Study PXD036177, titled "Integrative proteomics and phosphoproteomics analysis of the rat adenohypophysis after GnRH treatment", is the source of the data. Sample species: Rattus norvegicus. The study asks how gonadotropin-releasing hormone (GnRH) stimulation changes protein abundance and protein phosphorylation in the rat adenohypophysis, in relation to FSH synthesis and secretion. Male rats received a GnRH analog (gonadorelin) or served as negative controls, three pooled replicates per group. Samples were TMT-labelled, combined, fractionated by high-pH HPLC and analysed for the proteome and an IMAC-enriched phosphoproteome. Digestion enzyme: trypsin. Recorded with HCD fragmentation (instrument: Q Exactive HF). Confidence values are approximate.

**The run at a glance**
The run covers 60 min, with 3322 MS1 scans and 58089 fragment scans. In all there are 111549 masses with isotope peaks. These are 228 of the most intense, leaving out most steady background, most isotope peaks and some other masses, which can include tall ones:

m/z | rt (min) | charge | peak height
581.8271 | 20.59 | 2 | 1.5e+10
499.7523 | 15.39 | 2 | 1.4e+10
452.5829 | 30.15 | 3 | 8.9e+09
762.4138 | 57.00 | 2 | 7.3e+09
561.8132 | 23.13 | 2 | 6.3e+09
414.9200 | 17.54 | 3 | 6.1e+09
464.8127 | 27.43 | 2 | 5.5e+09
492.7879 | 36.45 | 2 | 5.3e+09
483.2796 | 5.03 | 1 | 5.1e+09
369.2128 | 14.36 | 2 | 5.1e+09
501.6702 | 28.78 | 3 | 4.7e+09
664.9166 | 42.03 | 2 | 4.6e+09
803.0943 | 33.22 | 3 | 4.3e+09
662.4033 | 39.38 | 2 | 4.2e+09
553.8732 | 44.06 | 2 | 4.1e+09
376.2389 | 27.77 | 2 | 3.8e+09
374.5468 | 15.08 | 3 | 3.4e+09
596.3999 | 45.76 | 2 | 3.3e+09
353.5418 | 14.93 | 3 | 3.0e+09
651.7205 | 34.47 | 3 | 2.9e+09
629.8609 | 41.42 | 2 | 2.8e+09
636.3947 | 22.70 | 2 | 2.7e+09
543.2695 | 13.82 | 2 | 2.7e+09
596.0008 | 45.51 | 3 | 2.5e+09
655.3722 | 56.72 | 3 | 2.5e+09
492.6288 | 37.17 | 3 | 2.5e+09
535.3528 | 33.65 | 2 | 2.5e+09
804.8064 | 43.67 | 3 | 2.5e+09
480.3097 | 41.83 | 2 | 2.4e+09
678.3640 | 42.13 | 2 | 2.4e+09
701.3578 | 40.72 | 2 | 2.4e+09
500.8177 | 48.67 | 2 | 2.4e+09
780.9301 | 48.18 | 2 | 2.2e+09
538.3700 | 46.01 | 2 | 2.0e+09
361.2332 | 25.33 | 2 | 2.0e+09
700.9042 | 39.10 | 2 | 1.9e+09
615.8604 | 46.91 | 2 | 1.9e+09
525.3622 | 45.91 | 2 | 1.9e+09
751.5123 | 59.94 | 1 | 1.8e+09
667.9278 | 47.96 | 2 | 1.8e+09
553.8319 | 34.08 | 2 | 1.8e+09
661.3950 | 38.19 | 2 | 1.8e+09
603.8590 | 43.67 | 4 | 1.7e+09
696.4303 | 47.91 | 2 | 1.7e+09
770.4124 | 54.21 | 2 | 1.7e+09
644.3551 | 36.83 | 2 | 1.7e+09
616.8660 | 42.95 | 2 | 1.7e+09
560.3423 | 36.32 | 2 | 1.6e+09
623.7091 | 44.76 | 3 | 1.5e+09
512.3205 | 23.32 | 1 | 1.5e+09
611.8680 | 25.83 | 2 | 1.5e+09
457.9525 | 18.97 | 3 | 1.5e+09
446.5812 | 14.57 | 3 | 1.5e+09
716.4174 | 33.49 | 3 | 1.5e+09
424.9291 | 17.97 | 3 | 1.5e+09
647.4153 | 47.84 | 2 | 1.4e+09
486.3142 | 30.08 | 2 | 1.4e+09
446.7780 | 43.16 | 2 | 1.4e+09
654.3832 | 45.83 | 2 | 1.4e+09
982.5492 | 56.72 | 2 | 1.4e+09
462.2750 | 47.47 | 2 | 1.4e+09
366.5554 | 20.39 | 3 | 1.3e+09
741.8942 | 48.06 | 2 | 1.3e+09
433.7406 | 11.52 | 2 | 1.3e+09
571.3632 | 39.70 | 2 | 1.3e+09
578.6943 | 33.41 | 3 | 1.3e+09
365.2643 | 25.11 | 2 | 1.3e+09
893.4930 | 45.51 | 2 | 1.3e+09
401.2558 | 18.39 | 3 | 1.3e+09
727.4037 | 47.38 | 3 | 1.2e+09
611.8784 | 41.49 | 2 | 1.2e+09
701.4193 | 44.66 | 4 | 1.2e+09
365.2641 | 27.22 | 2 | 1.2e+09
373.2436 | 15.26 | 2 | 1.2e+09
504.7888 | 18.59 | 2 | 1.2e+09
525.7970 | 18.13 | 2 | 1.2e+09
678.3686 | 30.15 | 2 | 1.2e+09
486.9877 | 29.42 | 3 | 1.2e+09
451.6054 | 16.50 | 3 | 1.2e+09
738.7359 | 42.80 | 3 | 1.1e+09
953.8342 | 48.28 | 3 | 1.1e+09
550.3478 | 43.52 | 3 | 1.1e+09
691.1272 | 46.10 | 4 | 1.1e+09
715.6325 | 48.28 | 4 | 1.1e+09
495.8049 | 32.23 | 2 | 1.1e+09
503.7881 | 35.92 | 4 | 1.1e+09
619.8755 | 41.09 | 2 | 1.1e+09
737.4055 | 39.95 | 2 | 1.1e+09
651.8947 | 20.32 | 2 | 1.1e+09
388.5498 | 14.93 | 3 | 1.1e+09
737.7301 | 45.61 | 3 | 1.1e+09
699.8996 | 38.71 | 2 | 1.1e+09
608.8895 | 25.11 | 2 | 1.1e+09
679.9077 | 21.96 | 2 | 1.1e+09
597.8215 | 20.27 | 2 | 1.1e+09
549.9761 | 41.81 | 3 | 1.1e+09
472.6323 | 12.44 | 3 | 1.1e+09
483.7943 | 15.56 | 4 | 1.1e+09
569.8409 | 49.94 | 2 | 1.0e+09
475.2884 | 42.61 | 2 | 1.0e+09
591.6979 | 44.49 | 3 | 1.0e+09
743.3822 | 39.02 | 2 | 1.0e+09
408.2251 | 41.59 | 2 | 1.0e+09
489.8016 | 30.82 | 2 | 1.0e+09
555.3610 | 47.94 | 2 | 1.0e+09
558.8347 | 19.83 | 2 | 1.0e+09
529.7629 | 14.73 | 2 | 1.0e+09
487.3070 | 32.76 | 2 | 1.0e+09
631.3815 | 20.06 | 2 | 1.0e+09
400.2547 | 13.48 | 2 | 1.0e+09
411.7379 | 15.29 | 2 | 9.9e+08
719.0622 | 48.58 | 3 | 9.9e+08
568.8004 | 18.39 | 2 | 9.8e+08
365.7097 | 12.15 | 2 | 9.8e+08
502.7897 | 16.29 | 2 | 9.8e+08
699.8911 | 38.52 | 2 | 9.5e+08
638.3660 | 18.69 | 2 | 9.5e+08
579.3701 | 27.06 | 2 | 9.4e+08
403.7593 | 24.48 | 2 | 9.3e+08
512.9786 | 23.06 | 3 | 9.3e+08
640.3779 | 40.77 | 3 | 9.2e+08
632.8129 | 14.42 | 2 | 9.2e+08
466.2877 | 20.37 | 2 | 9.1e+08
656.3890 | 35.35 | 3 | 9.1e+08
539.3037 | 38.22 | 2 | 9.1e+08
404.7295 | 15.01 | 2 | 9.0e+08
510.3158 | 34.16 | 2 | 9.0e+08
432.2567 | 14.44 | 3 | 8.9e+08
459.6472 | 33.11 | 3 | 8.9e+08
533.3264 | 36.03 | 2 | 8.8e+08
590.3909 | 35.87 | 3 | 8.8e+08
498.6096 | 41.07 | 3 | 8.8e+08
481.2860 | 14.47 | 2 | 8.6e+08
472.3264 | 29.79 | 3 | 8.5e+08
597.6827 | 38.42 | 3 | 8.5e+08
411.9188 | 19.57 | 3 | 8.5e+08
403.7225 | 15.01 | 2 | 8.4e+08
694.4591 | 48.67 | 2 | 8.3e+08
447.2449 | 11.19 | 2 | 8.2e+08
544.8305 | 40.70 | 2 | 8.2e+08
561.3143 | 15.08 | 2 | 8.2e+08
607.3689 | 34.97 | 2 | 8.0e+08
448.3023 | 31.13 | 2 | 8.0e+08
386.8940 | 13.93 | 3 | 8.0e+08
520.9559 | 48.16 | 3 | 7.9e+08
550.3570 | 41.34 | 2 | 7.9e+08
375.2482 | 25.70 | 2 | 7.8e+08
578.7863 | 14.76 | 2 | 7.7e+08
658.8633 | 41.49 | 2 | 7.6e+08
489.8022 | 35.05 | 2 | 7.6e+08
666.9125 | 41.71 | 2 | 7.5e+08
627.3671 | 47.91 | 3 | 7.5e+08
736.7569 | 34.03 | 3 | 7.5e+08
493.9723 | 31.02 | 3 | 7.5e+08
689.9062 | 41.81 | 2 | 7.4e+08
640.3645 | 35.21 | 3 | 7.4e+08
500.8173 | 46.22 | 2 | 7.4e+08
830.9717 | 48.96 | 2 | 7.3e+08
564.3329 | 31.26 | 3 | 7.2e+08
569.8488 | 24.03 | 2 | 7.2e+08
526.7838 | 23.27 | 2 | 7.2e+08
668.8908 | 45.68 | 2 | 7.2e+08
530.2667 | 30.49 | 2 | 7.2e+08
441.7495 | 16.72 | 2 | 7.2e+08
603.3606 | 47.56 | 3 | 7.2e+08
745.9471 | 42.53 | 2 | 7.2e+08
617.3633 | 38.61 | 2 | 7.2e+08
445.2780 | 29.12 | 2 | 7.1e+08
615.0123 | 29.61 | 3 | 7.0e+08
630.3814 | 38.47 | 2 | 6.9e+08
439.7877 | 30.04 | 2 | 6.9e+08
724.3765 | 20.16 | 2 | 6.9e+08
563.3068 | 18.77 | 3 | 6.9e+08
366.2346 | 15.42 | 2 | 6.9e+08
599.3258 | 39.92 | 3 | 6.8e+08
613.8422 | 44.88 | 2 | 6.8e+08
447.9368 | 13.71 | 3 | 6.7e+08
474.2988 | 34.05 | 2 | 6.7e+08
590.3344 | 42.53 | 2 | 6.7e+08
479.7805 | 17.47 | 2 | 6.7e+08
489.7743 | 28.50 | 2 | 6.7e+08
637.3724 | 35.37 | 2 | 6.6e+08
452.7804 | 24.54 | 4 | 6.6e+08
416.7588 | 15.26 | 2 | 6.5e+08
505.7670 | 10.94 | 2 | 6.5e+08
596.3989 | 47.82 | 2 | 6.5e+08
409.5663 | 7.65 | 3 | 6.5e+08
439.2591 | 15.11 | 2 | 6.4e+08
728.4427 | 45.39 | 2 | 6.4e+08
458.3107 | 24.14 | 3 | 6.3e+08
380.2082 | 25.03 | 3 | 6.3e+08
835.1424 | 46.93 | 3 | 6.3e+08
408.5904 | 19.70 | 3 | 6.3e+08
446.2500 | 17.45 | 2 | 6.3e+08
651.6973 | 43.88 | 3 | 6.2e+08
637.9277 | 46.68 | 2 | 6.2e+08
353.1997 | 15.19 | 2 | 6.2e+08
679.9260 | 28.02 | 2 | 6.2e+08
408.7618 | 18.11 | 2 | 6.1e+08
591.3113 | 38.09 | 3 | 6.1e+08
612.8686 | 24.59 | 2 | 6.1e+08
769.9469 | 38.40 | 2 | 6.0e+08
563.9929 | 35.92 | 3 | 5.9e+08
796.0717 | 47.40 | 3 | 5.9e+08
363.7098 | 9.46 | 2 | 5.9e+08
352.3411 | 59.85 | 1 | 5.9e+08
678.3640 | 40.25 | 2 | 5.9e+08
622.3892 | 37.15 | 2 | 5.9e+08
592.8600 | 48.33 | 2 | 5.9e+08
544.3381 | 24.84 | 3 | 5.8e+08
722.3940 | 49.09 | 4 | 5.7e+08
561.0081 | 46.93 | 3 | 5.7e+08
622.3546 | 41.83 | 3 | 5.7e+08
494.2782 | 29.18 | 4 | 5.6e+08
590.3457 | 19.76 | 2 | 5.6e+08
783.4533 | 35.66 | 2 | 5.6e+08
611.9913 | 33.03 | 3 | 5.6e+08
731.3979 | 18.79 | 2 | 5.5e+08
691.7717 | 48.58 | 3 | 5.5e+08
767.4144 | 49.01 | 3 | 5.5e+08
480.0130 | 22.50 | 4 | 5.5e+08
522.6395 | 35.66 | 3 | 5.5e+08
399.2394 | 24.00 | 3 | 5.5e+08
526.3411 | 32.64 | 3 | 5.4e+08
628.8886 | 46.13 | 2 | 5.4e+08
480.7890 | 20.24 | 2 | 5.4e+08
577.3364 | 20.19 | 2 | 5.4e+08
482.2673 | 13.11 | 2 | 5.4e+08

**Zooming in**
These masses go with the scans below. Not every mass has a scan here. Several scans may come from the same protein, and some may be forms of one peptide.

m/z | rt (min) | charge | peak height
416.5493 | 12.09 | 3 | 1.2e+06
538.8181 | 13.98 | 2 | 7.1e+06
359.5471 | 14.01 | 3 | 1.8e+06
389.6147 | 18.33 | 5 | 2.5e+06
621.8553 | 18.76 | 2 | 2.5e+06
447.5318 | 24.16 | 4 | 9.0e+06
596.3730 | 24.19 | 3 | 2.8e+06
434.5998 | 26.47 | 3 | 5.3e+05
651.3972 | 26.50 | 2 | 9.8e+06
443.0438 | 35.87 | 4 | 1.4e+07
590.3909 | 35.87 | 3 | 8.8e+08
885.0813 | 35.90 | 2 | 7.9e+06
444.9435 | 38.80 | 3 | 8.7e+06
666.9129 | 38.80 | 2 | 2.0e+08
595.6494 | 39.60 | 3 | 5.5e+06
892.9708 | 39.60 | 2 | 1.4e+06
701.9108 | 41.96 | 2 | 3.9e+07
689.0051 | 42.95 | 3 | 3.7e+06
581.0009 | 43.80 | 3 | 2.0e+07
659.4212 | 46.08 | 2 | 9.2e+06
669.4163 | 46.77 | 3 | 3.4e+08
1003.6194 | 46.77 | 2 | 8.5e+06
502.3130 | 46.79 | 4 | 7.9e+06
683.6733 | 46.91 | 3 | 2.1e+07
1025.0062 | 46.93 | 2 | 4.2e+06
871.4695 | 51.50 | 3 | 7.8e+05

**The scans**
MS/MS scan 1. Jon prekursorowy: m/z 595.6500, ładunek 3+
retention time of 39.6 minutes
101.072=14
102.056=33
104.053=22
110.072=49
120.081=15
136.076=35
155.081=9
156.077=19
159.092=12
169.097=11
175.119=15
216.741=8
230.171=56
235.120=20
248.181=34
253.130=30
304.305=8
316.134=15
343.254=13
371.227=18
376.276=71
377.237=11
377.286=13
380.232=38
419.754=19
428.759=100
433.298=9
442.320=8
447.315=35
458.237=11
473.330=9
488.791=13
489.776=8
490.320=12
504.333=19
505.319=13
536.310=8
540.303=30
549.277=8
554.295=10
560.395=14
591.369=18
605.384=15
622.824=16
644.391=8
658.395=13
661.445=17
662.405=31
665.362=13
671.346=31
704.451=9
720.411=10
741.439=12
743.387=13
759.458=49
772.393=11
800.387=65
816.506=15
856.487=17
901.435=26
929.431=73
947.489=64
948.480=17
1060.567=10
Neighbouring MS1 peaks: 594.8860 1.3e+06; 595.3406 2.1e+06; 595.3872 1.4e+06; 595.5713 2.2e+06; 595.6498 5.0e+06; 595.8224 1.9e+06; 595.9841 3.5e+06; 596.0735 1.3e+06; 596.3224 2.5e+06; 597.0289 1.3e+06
Proposed sequence: (+229.16)-FYMEEPPGTQK(+229.16) (high)
Identified fragments: 101.07 (immonium Q), 102.06 (immonium E), 104.05 (immonium M), 120.08 (immonium F), 136.08 (immonium Y), 155.08 (internal PG), 230.17 (whole tag), 371.23 (y5-H2O(2+)), 376.28 (y1), 377.24 (b1), 380.23 (y5(2+)), 419.75 (y6-H2O(2+)), 428.76 (y6(2+)), 504.33 (y2), 540.30 (b2), 605.38 (y3), 644.39 (y4-H2O), 662.41 (y4), 671.35 (b3), 759.46 (y5), 772.39 (a4), 800.39 (b4), 901.44 (a5), 929.43 (b5)

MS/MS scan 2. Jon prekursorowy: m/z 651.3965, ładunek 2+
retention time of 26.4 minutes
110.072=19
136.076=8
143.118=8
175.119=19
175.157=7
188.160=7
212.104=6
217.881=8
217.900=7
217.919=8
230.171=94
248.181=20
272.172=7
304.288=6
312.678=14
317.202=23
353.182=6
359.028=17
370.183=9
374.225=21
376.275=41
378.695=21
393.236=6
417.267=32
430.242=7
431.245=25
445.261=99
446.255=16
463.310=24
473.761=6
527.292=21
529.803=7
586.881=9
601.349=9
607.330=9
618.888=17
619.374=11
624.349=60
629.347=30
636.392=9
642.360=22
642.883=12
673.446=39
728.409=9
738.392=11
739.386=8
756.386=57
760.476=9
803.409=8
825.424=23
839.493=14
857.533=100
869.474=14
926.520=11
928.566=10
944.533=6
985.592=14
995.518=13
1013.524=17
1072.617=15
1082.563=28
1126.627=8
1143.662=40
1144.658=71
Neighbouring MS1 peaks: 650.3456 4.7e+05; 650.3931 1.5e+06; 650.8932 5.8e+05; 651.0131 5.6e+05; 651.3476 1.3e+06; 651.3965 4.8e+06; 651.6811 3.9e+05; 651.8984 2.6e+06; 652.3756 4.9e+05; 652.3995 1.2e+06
Proposed sequence: (+229.16)-SGAPSPLSK(+229.16) (high)
Identified fragments: 230.17 (whole tag), 317.20 (b1), 353.18 (internal APSP), 374.23 (b2), 376.28 (y1), 417.27 (a3), 445.26 (b3), 463.31 (y2), 601.35 (a5), 629.35 (b5), 642.88 (precursor-NH3(2+)), 673.45 (y4), 760.48 (y5), 839.49 (b7), 857.53 (y6), 926.52 (b8), 928.57 (y7), 985.59 (y8)

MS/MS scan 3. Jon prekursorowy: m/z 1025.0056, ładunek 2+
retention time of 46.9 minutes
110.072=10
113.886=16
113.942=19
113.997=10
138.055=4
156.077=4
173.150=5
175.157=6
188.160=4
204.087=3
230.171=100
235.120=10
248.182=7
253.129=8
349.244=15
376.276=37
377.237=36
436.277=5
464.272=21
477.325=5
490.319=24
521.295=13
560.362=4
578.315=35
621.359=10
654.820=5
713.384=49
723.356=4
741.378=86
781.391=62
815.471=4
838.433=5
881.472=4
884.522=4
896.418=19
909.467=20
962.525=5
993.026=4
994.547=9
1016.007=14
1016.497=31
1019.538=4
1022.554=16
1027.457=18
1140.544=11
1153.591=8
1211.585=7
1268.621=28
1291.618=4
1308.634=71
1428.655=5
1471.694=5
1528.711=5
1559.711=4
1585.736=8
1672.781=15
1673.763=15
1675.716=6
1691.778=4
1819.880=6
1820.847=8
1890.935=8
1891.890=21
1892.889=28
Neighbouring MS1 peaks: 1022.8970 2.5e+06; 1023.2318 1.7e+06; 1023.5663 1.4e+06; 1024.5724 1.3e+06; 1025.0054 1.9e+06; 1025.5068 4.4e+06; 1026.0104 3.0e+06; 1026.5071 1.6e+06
Proposed sequence: (+229.16)-FSGGYPALMDC(+57.02)MNK(+229.16) (high)
Identified fragments: 230.17 (whole tag), 349.24 (a1), 376.28 (y1), 377.24 (b1), 436.28 (a2), 464.27 (b2), 490.32 (y2), 521.30 (b3), 578.32 (b4), 621.36 (y3), 654.82 (y9(2+)), 713.38 (a5), 741.38 (b5), 781.39 (y4), 838.43 (b6), 881.47 (a7), 896.42 (y5), 909.47 (b7), 1016.01 (precursor-H2O(2+)), 1016.50 (precursor-NH3(2+)), 1022.55 (b8), 1027.46 (y6), 1140.54 (y7), 1153.59 (b9), 1211.59 (y8), 1268.62 (b10), 1291.62 (y9-NH3), 1308.63 (y9), 1428.66 (b11), 1471.69 (y10), 1528.71 (y11), 1585.74 (y12), 1672.78 (y13)

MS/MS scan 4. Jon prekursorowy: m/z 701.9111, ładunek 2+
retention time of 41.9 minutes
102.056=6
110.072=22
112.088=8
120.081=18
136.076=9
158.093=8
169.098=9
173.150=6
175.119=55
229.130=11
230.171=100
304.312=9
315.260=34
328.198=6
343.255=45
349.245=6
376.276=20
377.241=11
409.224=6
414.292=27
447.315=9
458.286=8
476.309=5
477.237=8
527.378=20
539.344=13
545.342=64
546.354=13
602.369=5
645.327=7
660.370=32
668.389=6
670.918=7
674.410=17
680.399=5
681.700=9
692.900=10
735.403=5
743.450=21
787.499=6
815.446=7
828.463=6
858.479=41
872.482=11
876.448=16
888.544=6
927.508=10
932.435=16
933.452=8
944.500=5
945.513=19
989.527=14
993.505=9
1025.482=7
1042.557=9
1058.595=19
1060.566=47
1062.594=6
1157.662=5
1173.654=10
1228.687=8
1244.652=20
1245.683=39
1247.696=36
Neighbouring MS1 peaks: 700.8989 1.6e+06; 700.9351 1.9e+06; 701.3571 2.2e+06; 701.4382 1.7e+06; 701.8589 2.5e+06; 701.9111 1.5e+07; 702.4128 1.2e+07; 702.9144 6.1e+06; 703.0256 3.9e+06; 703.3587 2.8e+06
Proposed sequence: (+229.16)-IALTDN(+0.98)SLVAR (high)
Identified fragments: 112.09 (immonium R-NH3), 158.09 (y1-NH3), 175.12 (y1), 229.13 (y2-NH3), 230.17 (whole tag), 315.26 (a1), 328.20 (y3-NH3), 343.26 (b1), 414.29 (b2), 527.38 (b3), 545.34 (y5), 660.37 (y6), 692.90 (precursor-H2O(2+)), 743.45 (b5), 858.48 (b6), 876.45 (y8), 927.51 (b7-H2O), 945.51 (b7), 989.53 (y9), 1042.56 (y10-H2O), 1058.60 (b8), 1060.57 (y10), 1157.66 (b9)

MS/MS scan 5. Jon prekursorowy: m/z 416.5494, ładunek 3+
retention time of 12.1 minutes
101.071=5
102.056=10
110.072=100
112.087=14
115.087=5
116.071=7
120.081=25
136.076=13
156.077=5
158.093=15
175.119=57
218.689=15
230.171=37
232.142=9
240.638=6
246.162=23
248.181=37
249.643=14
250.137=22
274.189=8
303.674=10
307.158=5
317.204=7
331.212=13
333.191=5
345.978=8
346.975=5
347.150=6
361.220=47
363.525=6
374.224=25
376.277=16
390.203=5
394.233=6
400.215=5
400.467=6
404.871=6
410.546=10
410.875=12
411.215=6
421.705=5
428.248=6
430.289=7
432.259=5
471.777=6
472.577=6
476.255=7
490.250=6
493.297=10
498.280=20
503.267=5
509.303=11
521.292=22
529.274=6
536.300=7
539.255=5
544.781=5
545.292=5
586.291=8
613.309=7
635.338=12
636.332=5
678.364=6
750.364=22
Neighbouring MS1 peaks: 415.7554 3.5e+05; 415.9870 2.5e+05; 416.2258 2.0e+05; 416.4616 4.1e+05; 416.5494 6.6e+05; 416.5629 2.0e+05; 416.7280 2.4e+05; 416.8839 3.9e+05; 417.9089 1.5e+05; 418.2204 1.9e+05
Proposed sequence: (+229.16)-SGFNDHSVR (high)
Identified fragments: 110.07 (immonium H), 112.09 (immonium R-NH3), 120.08 (immonium F), 158.09 (y1-NH3), 175.12 (y1), 230.17 (whole tag), 240.64 (y4-H2O(2+)), 249.64 (y4(2+)), 274.19 (y2), 307.16 (y5(2+)), 317.20 (b1), 361.22 (y3), 374.22 (b2), 410.55 (precursor-H2O(3+)), 410.88 (precursor-NH3(3+)), 493.30 (a3), 498.28 (y4), 521.29 (b3), 613.31 (y5), 635.34 (b4), 750.36 (b5)

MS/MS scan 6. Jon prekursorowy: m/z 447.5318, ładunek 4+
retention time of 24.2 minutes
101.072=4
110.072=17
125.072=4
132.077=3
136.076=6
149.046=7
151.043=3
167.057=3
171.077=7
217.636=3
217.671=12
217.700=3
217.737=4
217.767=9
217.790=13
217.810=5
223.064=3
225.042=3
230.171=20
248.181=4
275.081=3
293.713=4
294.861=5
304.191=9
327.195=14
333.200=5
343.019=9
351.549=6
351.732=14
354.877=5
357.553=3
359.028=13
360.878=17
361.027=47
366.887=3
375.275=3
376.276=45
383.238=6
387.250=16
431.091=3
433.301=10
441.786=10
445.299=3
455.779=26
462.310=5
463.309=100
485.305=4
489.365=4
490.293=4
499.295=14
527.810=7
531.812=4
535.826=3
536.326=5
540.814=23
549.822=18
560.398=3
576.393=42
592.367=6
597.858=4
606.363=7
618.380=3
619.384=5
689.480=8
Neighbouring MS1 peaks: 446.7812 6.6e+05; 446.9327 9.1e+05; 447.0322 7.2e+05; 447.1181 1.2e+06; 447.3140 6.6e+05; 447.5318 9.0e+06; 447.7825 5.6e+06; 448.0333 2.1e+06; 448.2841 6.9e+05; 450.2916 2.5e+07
Proposed sequence: (+229.16)-K(+229.16)DAHSTLLSK(+229.16) (high)
Identified fragments: 110.07 (immonium H), 230.17 (whole tag), 304.19 (b4(3+)), 333.20 (b5(3+)), 351.73 (b2(2+)), 366.89 (b6(3+)), 376.28 (y1), 387.25 (b3(2+)), 445.30 (y2-H2O), 455.78 (b4(2+)), 463.31 (y2), 490.29 (b5-H2O(2+)), 499.30 (b5(2+)), 540.81 (b6-H2O(2+)), 549.82 (b6(2+)), 576.39 (y3), 606.36 (b7(2+)), 689.48 (y4)

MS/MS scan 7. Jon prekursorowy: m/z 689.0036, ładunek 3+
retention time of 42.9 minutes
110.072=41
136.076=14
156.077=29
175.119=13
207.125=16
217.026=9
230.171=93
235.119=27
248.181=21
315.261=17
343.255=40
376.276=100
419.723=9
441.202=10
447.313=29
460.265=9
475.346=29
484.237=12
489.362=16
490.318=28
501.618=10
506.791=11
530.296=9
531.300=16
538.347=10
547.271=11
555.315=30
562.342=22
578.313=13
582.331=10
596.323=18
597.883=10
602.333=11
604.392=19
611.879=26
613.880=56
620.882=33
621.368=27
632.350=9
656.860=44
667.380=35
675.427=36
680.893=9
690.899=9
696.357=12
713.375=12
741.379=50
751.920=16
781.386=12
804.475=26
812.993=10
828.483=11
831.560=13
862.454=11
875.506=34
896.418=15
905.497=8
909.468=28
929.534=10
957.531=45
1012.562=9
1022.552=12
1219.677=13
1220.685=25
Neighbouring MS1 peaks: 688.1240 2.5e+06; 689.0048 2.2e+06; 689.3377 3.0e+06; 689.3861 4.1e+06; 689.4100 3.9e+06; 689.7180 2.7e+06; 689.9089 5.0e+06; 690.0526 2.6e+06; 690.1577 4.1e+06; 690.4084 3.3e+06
Relative to scan 3, this peptide measures about 15.99 Da heavier. The peaks in common include that scan's b4, b5, b7, b8, y1, y2, y4 and y5.
Proposed sequence: (+229.16)-FSGGYPALM(+15.99)DC(+57.02)MNK(+229.16) (high)
Identified fragments: 136.08 (immonium Y), 230.17 (whole tag), 376.28 (y1), 490.32 (y2), 578.31 (b4), 741.38 (b5), 781.39 (y4), 896.42 (y5), 909.47 (b7), 1022.55 (b8)
Likely co-fragmented peptide: (+229.16)-IPMSLGEPHAELDAK(+229.16) [z=3] - 447.31 (y2), 562.34 (y3), 675.43 (y4), 828.48 (b6), 875.51 (y6), 957.53 (b7), 1012.56 (y7)

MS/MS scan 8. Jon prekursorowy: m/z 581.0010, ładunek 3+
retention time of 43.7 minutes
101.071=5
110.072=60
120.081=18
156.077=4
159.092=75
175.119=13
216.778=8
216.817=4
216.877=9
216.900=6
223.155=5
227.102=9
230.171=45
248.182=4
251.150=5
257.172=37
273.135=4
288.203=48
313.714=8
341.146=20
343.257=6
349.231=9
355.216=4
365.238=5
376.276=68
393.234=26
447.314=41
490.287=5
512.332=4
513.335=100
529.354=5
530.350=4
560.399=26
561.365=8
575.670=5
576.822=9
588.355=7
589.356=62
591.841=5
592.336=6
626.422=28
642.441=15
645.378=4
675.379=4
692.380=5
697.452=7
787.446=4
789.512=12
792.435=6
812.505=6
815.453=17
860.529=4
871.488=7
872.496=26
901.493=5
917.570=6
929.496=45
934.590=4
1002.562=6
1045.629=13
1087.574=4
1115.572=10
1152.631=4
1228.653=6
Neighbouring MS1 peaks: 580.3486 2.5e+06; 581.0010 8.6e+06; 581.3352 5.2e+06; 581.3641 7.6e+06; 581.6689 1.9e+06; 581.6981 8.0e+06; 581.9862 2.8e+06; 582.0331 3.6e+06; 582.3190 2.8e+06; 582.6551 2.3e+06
Proposed sequence: (+229.16)-YPVPENWLHK(+229.16) (high)
Identified fragments: 110.07 (immonium H), 159.09 (immonium W), 223.16 (internal LH-CO), 227.10 (internal PE), 230.17 (whole tag), 251.15 (internal LH), 257.17 (y2(2+)), 313.71 (y3(2+)), 341.15 (internal PEN), 365.24 (a1), 376.28 (y1), 393.23 (b1), 490.29 (b2), 513.34 (y2), 561.37 (a3), 576.82 (y7(2+)), 589.36 (b3), 626.42 (y3), 812.51 (y4), 815.45 (b5), 929.50 (b6), 1087.57 (a7), 1115.57 (b7), 1152.63 (y7), 1228.65 (b8)

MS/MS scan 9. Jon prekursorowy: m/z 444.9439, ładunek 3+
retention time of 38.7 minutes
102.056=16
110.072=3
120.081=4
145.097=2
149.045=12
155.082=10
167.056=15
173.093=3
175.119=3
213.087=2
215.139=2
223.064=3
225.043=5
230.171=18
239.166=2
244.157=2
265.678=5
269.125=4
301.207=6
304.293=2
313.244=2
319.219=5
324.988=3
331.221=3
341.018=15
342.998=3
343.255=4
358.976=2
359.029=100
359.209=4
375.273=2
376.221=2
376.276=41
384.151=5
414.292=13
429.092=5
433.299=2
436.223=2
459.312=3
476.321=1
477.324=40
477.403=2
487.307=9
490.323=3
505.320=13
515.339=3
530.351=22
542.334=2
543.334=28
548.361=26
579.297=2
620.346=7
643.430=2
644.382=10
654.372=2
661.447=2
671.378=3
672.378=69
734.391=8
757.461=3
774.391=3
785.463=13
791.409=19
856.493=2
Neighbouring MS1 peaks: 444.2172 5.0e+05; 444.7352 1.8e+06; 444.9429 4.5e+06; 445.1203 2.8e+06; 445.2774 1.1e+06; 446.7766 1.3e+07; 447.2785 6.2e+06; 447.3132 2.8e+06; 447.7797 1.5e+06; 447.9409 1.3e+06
Proposed sequence: (+229.16)-ALEELATK(+229.16) (high)
Identified fragments: 102.06 (immonium E), 145.10 (internal AT-CO), 155.08 (internal AT-H2O), 173.09 (internal AT), 230.17 (whole tag), 239.17 (y2(2+)), 265.68 (y3-H2O(2+)), 301.21 (b1), 376.28 (y1), 414.29 (b2), 459.31 (y2-H2O), 477.32 (y2), 515.34 (a3), 530.35 (y3-H2O), 543.33 (b3), 548.36 (y3), 643.43 (y4-H2O), 644.38 (a4), 654.37 (b4-H2O), 661.45 (y4), 672.38 (b4), 785.46 (b5), 856.49 (b6)

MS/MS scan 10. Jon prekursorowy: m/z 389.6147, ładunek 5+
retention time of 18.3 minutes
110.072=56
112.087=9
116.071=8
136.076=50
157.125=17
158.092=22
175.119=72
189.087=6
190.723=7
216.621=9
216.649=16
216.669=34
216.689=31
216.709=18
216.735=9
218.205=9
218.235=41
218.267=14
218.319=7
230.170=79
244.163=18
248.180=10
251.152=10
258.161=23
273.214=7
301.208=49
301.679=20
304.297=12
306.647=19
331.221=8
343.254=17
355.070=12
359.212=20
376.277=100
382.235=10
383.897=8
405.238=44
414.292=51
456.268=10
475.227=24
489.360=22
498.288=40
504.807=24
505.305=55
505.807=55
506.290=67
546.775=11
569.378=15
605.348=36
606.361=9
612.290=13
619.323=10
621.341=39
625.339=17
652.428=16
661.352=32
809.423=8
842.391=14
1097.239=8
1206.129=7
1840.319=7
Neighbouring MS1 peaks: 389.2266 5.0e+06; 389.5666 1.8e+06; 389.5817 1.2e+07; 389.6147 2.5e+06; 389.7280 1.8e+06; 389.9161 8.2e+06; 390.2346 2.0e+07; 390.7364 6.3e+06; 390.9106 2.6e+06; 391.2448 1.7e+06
Proposed sequence: (+229.16)-ALVTTHHLMVHGNER (high)
Identified fragments: 110.07 (immonium H), 112.09 (immonium R-NH3), 158.09 (y1-NH3), 175.12 (y1), 230.17 (whole tag), 273.21 (a1), 301.21 (b1), 306.65 (y5(2+)), 414.29 (b2), 475.23 (y4), 546.78 (y9(2+)), 612.29 (y5), 842.39 (y7)

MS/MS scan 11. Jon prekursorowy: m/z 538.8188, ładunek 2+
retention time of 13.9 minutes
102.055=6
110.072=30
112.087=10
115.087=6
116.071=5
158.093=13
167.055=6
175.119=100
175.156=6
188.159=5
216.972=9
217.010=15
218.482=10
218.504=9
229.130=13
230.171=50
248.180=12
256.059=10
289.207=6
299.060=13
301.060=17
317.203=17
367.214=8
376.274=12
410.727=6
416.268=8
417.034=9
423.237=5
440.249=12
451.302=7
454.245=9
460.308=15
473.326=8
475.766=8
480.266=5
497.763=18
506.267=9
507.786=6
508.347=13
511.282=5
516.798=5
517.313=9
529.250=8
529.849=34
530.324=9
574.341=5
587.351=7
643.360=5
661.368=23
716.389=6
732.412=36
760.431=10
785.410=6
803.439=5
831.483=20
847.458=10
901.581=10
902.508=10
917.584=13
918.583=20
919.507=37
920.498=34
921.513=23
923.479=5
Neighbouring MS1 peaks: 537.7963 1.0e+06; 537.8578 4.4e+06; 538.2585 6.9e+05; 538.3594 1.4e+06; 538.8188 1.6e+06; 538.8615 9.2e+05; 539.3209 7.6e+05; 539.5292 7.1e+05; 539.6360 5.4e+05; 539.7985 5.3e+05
Proposed sequence: (+229.16)-SVTGSAVAR (high)
Identified fragments: 112.09 (immonium R-NH3), 158.09 (y1-NH3), 175.12 (y1), 229.13 (y2-NH3), 230.17 (whole tag), 289.21 (a1), 317.20 (b1), 416.27 (b2), 517.31 (b3), 574.34 (b4), 643.36 (b5-H2O), 661.37 (b5), 732.41 (b6), 760.43 (y8), 831.48 (b7), 902.51 (b8)

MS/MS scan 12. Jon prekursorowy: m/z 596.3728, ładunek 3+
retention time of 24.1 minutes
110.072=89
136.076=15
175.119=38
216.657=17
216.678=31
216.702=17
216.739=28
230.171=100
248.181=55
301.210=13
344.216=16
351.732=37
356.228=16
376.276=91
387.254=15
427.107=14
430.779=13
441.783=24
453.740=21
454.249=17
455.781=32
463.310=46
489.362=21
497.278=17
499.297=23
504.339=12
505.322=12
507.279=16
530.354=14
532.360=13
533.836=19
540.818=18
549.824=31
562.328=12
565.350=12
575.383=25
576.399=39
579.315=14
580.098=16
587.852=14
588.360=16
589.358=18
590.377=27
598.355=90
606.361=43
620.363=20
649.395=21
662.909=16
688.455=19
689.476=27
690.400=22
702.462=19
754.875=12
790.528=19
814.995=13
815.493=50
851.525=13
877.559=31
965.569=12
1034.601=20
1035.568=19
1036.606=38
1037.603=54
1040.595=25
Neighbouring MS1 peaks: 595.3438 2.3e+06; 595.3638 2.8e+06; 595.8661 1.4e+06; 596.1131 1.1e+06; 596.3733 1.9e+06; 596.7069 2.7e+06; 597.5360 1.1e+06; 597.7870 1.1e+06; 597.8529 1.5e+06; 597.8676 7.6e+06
The same neutral mass as scan 6, in a different charge state and at about the same time. The peaks in common include that scan's b4(2+), b5(2+), b6(2+), b7(2+), y1, y2, y3 and y4.
Proposed sequence: (+229.16)-K(+229.16)DAHSTLLSK(+229.16) (high)
Identified fragments: 110.07 (immonium H), 230.17 (whole tag), 351.73 (b2(2+)), 376.28 (y1), 387.25 (b3(2+)), 455.78 (b4(2+)), 463.31 (y2), 499.30 (b5(2+)), 540.82 (b6-H2O(2+)), 549.82 (b6(2+)), 576.40 (y3), 590.38 (precursor-H2O(3+)), 606.36 (b7(2+)), 662.91 (b8(2+)), 689.48 (y4), 702.46 (b2), 790.53 (y5), 877.56 (y6)

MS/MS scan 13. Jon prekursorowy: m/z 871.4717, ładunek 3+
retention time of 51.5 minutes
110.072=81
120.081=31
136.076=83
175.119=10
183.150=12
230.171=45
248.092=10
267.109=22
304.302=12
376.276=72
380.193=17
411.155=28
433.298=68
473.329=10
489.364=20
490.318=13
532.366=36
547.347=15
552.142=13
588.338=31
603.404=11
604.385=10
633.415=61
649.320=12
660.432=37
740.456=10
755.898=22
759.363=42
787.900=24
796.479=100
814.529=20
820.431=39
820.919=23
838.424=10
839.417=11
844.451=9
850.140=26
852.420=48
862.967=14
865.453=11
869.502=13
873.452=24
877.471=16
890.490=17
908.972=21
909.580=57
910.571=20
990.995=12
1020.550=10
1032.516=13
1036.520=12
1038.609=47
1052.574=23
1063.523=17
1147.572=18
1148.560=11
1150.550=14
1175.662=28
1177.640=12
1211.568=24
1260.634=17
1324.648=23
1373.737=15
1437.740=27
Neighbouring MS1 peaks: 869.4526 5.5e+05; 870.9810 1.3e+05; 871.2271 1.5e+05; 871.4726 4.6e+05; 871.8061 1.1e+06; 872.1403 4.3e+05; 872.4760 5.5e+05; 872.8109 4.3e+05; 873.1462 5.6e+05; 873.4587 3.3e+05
Proposed sequence: (+229.16)-FGIIC(+57.02)M(+15.99)EDLIHEIYTVGK(+229.16) (high)
Identified fragments: 110.07 (immonium H), 120.08 (immonium F), 136.08 (immonium Y), 230.17 (whole tag), 267.11 (internal HE), 376.28 (y1), 380.19 (internal IHE), 433.30 (y2), 532.37 (y3), 547.35 (b3), 552.14 (internal C(+57.02)M(+15.99)ED), 588.34 (y8(2+)), 633.42 (y4), 660.43 (b4), 787.90 (b11(2+)), 796.48 (y5), 850.14 (precursor-CH4SO(3+)), 852.42 (b12(2+)), 865.45 (precursor-H2O(3+)), 908.97 (b13(2+)), 1038.61 (y7), 1147.57 (b8-CH4SO), 1175.66 (y8), 1211.57 (b8), 1324.65 (b9), 1373.74 (b10-CH4SO), 1437.74 (b10)

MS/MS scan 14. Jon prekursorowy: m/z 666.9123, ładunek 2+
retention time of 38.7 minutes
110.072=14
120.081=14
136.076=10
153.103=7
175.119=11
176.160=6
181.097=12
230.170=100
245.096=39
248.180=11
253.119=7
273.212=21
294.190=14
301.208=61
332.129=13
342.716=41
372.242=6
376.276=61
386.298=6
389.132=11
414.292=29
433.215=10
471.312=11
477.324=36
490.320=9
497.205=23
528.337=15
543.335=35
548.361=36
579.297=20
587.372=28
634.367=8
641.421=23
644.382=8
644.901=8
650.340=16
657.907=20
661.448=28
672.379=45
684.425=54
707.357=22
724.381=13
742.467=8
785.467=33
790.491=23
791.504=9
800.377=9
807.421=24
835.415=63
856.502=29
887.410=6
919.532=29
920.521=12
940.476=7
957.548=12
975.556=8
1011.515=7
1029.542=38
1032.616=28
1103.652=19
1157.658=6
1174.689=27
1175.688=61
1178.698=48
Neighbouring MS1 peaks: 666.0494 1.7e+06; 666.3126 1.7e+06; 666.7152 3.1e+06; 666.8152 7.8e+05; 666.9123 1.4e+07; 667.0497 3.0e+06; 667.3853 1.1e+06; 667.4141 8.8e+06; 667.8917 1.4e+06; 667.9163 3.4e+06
Same neutral mass as scan 9, in a different charge state and at about the same time. The peaks in common include scan 9's b3, b4, b5, b6, y1, y2, y3 and y4.
Proposed sequence: (+229.16)-ALEELATK(+229.16) (high)
Identified fragments: 230.17 (whole tag), 273.21 (a1), 301.21 (b1), 376.28 (y1), 386.30 (a2), 414.29 (b2), 477.32 (y2), 543.34 (b3), 548.36 (y3), 644.38 (a4), 657.91 (precursor-H2O(2+)), 661.45 (y4), 672.38 (b4), 785.47 (b5), 790.49 (y5), 856.50 (b6), 919.53 (y6), 957.55 (b7), 1032.62 (y7)

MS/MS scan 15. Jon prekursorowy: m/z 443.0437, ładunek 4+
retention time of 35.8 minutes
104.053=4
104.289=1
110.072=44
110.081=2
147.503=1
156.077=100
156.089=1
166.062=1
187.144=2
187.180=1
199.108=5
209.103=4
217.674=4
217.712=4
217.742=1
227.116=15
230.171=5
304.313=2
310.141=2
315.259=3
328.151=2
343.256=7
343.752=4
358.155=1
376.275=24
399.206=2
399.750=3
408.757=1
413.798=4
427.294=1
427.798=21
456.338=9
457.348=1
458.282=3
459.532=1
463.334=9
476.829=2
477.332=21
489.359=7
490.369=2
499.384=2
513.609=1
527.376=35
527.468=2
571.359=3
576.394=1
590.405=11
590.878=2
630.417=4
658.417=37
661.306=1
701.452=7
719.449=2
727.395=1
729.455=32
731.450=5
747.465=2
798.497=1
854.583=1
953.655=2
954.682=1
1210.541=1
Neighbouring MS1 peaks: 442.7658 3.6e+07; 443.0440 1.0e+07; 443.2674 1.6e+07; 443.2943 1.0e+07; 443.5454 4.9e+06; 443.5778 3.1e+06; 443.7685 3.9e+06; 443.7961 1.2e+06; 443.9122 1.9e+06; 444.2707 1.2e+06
Proposed sequence: (+229.16)-K(+229.16)VPAVPETLK(+229.16) (high)
Identified fragments: 230.17 (whole tag), 310.14 (internal PET-H2O), 328.15 (internal PET), 343.75 (b2(2+)), 376.28 (y1), 399.75 (y5-H2O(2+)), 408.76 (y5(2+)), 427.80 (b4(2+)), 458.28 (y6(2+)), 477.33 (b5(2+)), 489.36 (y2), 590.41 (y3), 701.45 (y4-H2O), 719.45 (y4), 798.50 (y5-H2O), 854.58 (b4), 953.66 (b5)

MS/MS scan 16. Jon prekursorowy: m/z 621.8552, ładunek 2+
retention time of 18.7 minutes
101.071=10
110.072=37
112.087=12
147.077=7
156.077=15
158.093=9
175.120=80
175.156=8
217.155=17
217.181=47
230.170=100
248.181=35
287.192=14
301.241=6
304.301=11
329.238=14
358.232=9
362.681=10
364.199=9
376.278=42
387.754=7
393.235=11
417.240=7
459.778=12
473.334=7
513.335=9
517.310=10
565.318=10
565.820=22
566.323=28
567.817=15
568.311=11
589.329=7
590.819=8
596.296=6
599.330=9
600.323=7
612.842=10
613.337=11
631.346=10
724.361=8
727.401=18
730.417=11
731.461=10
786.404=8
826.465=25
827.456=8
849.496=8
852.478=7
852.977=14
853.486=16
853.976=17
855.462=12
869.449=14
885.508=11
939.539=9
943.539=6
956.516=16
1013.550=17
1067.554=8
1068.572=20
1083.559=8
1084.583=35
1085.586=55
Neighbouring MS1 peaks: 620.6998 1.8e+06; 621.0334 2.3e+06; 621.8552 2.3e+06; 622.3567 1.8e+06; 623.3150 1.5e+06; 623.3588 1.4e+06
Proposed sequence: (+229.16)-GPQSQVLER (high)
Identified fragments: 101.07 (immonium Q), 112.09 (immonium R-NH3), 158.09 (y1-NH3), 175.12 (y1), 230.17 (whole tag), 287.19 (b1), 417.24 (y3), 599.33 (b4), 612.84 (precursor-H2O(2+)), 613.34 (precursor-NH3(2+)), 727.40 (b5), 826.47 (b6), 939.54 (b7), 956.52 (y8), 1068.57 (b8)

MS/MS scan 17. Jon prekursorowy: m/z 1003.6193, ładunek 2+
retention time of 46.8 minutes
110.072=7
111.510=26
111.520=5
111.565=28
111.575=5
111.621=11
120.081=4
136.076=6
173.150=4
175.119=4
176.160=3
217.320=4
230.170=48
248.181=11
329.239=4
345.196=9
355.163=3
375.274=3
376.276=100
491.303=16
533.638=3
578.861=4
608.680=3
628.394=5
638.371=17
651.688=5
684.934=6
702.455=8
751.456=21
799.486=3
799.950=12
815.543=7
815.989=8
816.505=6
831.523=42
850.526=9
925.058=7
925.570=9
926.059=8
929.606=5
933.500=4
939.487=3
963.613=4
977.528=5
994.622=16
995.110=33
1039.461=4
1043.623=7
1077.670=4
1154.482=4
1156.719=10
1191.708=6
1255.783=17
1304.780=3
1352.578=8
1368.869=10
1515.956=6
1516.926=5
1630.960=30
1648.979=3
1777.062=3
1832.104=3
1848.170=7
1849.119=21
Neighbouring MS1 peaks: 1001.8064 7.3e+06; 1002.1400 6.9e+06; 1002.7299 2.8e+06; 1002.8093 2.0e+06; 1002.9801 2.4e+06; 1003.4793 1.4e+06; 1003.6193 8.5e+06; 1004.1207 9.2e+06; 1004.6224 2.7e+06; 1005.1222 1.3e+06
Proposed sequence: (+229.16)-DK(+229.16)LNNLVLFDK(+229.16) (high)
Identified fragments: 120.08 (immonium F), 230.17 (whole tag), 345.20 (b1), 376.28 (y1), 491.30 (y2), 578.86 (b6(2+)), 628.39 (b7(2+)), 638.37 (y3), 684.93 (b8(2+)), 702.46 (b2), 751.46 (y4), 815.54 (b3), 815.99 (b10(2+)), 831.52 (y10(2+)), 850.53 (y5), 963.61 (y6), 994.62 (precursor-H2O(2+)), 995.11 (precursor-NH3(2+)), 1043.62 (b5), 1077.67 (y7), 1156.72 (b6), 1191.71 (y8), 1255.78 (b7), 1304.78 (y9), 1368.87 (b8), 1515.96 (b9), 1630.96 (b10)

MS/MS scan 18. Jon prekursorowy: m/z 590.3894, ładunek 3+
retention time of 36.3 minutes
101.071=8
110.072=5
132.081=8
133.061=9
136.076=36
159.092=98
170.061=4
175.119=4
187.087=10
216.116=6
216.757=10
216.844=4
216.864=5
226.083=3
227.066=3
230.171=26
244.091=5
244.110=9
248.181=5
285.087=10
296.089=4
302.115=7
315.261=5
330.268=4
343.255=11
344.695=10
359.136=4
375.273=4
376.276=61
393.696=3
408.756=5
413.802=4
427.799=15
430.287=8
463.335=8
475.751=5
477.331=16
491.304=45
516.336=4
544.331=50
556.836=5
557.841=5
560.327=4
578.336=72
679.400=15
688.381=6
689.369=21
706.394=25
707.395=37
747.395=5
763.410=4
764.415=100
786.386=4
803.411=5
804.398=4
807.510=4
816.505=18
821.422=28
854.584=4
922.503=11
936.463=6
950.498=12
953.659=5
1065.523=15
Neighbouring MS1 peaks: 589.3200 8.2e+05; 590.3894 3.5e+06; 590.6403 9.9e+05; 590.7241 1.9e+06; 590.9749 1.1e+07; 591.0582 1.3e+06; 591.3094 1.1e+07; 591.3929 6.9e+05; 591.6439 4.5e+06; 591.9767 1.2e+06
Same neutral mass as scan 15, at another charge and at about the same time. Shared peaks include that scan's b4, b4(2+), b5, b5(2+), y1 and y5(2+).
Proposed sequence: (+229.16)-K(+229.16)VPAVPETLK(+229.16) (fairly high)
Identified fragments: 230.17 (whole tag), 376.28 (y1), 408.76 (y5(2+)), 427.80 (b4(2+)), 477.33 (b5(2+)), 816.51 (y5), 854.58 (b4), 953.66 (b5)
Likely co-fragmented peptide: (+229.16)-ISNYGWDQSDK(+229.16) [z=3] - 430.29 (b2), 491.30 (y2), 544.33 (b3), 578.34 (y3), 706.39 (y4), 707.40 (b4), 764.42 (b5), 821.42 (y5), 950.50 (b6), 1065.52 (b7)

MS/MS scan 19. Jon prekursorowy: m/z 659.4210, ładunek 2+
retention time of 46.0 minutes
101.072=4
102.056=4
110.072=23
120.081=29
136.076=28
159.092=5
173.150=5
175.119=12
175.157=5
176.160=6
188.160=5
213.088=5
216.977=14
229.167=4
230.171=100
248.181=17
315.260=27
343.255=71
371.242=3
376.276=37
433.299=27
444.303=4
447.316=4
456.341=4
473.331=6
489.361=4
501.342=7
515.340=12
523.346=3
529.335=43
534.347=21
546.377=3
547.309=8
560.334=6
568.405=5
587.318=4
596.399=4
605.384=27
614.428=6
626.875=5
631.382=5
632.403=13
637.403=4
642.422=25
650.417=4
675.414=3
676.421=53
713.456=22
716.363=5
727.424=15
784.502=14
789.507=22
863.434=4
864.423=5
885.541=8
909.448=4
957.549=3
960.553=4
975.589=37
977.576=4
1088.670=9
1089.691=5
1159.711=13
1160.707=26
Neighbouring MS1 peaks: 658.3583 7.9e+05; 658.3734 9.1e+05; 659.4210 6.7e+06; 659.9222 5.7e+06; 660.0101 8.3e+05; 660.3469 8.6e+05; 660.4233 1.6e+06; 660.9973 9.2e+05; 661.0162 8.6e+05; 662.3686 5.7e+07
Proposed sequence: (+229.16)-LWIAATGK(+229.16) (high)
Identified fragments: 159.09 (immonium W), 230.17 (whole tag), 315.26 (a1), 343.26 (b1), 376.28 (y1), 433.30 (y2), 501.34 (a2), 529.34 (b2), 534.35 (y3), 605.38 (y4), 614.43 (a3), 642.42 (b3), 650.42 (precursor-H2O(2+)), 676.42 (y5), 713.46 (b4), 784.50 (b5), 789.51 (y6), 885.54 (b6), 975.59 (y7)

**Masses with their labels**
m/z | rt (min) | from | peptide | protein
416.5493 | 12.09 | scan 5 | (+229.16)-SGFNDHSVR | Xrn1
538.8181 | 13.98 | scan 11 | (+229.16)-SVTGSAVAR | Snap91
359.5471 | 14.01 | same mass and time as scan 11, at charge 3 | (+229.16)-SVTGSAVAR | Snap91
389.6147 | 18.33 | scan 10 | (+229.16)-ALVTTHHLMVHGNER | Snap91
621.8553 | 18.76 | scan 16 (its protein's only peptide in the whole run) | (+229.16)-GPQSQVLER | Protein prune homolog 2 (A6I0J1) (rests on one peptide)
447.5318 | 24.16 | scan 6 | (+229.16)-K(+229.16)DAHSTLLSK(+229.16) | Nipsnap1
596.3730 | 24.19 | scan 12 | (+229.16)-K(+229.16)DAHSTLLSK(+229.16) | Nipsnap1
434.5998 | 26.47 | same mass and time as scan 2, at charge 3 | (+229.16)-SGAPSPLSK(+229.16) | Snap91
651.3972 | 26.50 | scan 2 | (+229.16)-SGAPSPLSK(+229.16) | Snap91
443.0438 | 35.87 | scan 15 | (+229.16)-K(+229.16)VPAVPETLK(+229.16) | Rpl7
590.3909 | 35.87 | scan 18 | (+229.16)-K(+229.16)VPAVPETLK(+229.16) | Rpl7
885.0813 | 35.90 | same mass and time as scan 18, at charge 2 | (+229.16)-K(+229.16)VPAVPETLK(+229.16) | Rpl7
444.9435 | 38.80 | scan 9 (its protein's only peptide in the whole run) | (+229.16)-ALEELATK(+229.16) | Tppp3 (rests on one peptide)
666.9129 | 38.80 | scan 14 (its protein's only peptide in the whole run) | (+229.16)-ALEELATK(+229.16) | Tppp3 (rests on one peptide)
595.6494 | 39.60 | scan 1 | (+229.16)-FYMEEPPGTQK(+229.16) | Xrn1
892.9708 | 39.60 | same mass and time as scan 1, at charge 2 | (+229.16)-FYMEEPPGTQK(+229.16) | Xrn1
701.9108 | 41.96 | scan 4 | (+229.16)-IALTDN(+0.98)SLVAR | Rpl7
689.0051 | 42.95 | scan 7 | (+229.16)-FSGGYPALM(+15.99)DC(+57.02)MNK(+229.16) | Nipsnap1
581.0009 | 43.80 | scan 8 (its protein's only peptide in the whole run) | (+229.16)-YPVPENWLHK(+229.16) | Fen1 (rests on one peptide)
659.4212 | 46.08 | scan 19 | (+229.16)-LWIAATGK(+229.16) | Trip4
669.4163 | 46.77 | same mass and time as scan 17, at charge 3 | (+229.16)-DK(+229.16)LNNLVLFDK(+229.16) | Rps25
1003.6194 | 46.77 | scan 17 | (+229.16)-DK(+229.16)LNNLVLFDK(+229.16) | Rps25
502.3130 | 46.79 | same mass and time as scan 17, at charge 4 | (+229.16)-DK(+229.16)LNNLVLFDK(+229.16) | Rps25
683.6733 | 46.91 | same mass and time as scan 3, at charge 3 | (+229.16)-FSGGYPALMDC(+57.02)MNK(+229.16) | Nipsnap1
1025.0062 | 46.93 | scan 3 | (+229.16)-FSGGYPALMDC(+57.02)MNK(+229.16) | Nipsnap1
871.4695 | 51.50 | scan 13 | (+229.16)-FGIIC(+57.02)M(+15.99)EDLIHEIYTVGK(+229.16) | Rpl7

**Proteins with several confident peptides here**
- Scans 1 and 5: 2 peptides of 5'-3' exoribonuclease 1 (Xrn1, D4ABN8). These scans cover residues 737-747 and 1273-1281 of its 1719 residues.
- Scans 2, 10 and 11: 3 peptides of Clathrin coat assembly protein AP180 (Snap91, Q05140). These scans cover residues 16-24, 78-92 and 296-304 of its 915 residues.
- Scans 3, 6, 7 and 12: 2 peptides of Nipsnap homolog 1 (Nipsnap1, A0A8I6ALY8). These scans cover residues 86-95 and 158-171 of its 314 residues.
- Scans 4, 13, 15 and 18: 3 peptides of Large ribosomal subunit protein uL30 (Rpl7, P05426). These scans cover residues 22-31, 179-189 and 194-211 of its 260 residues.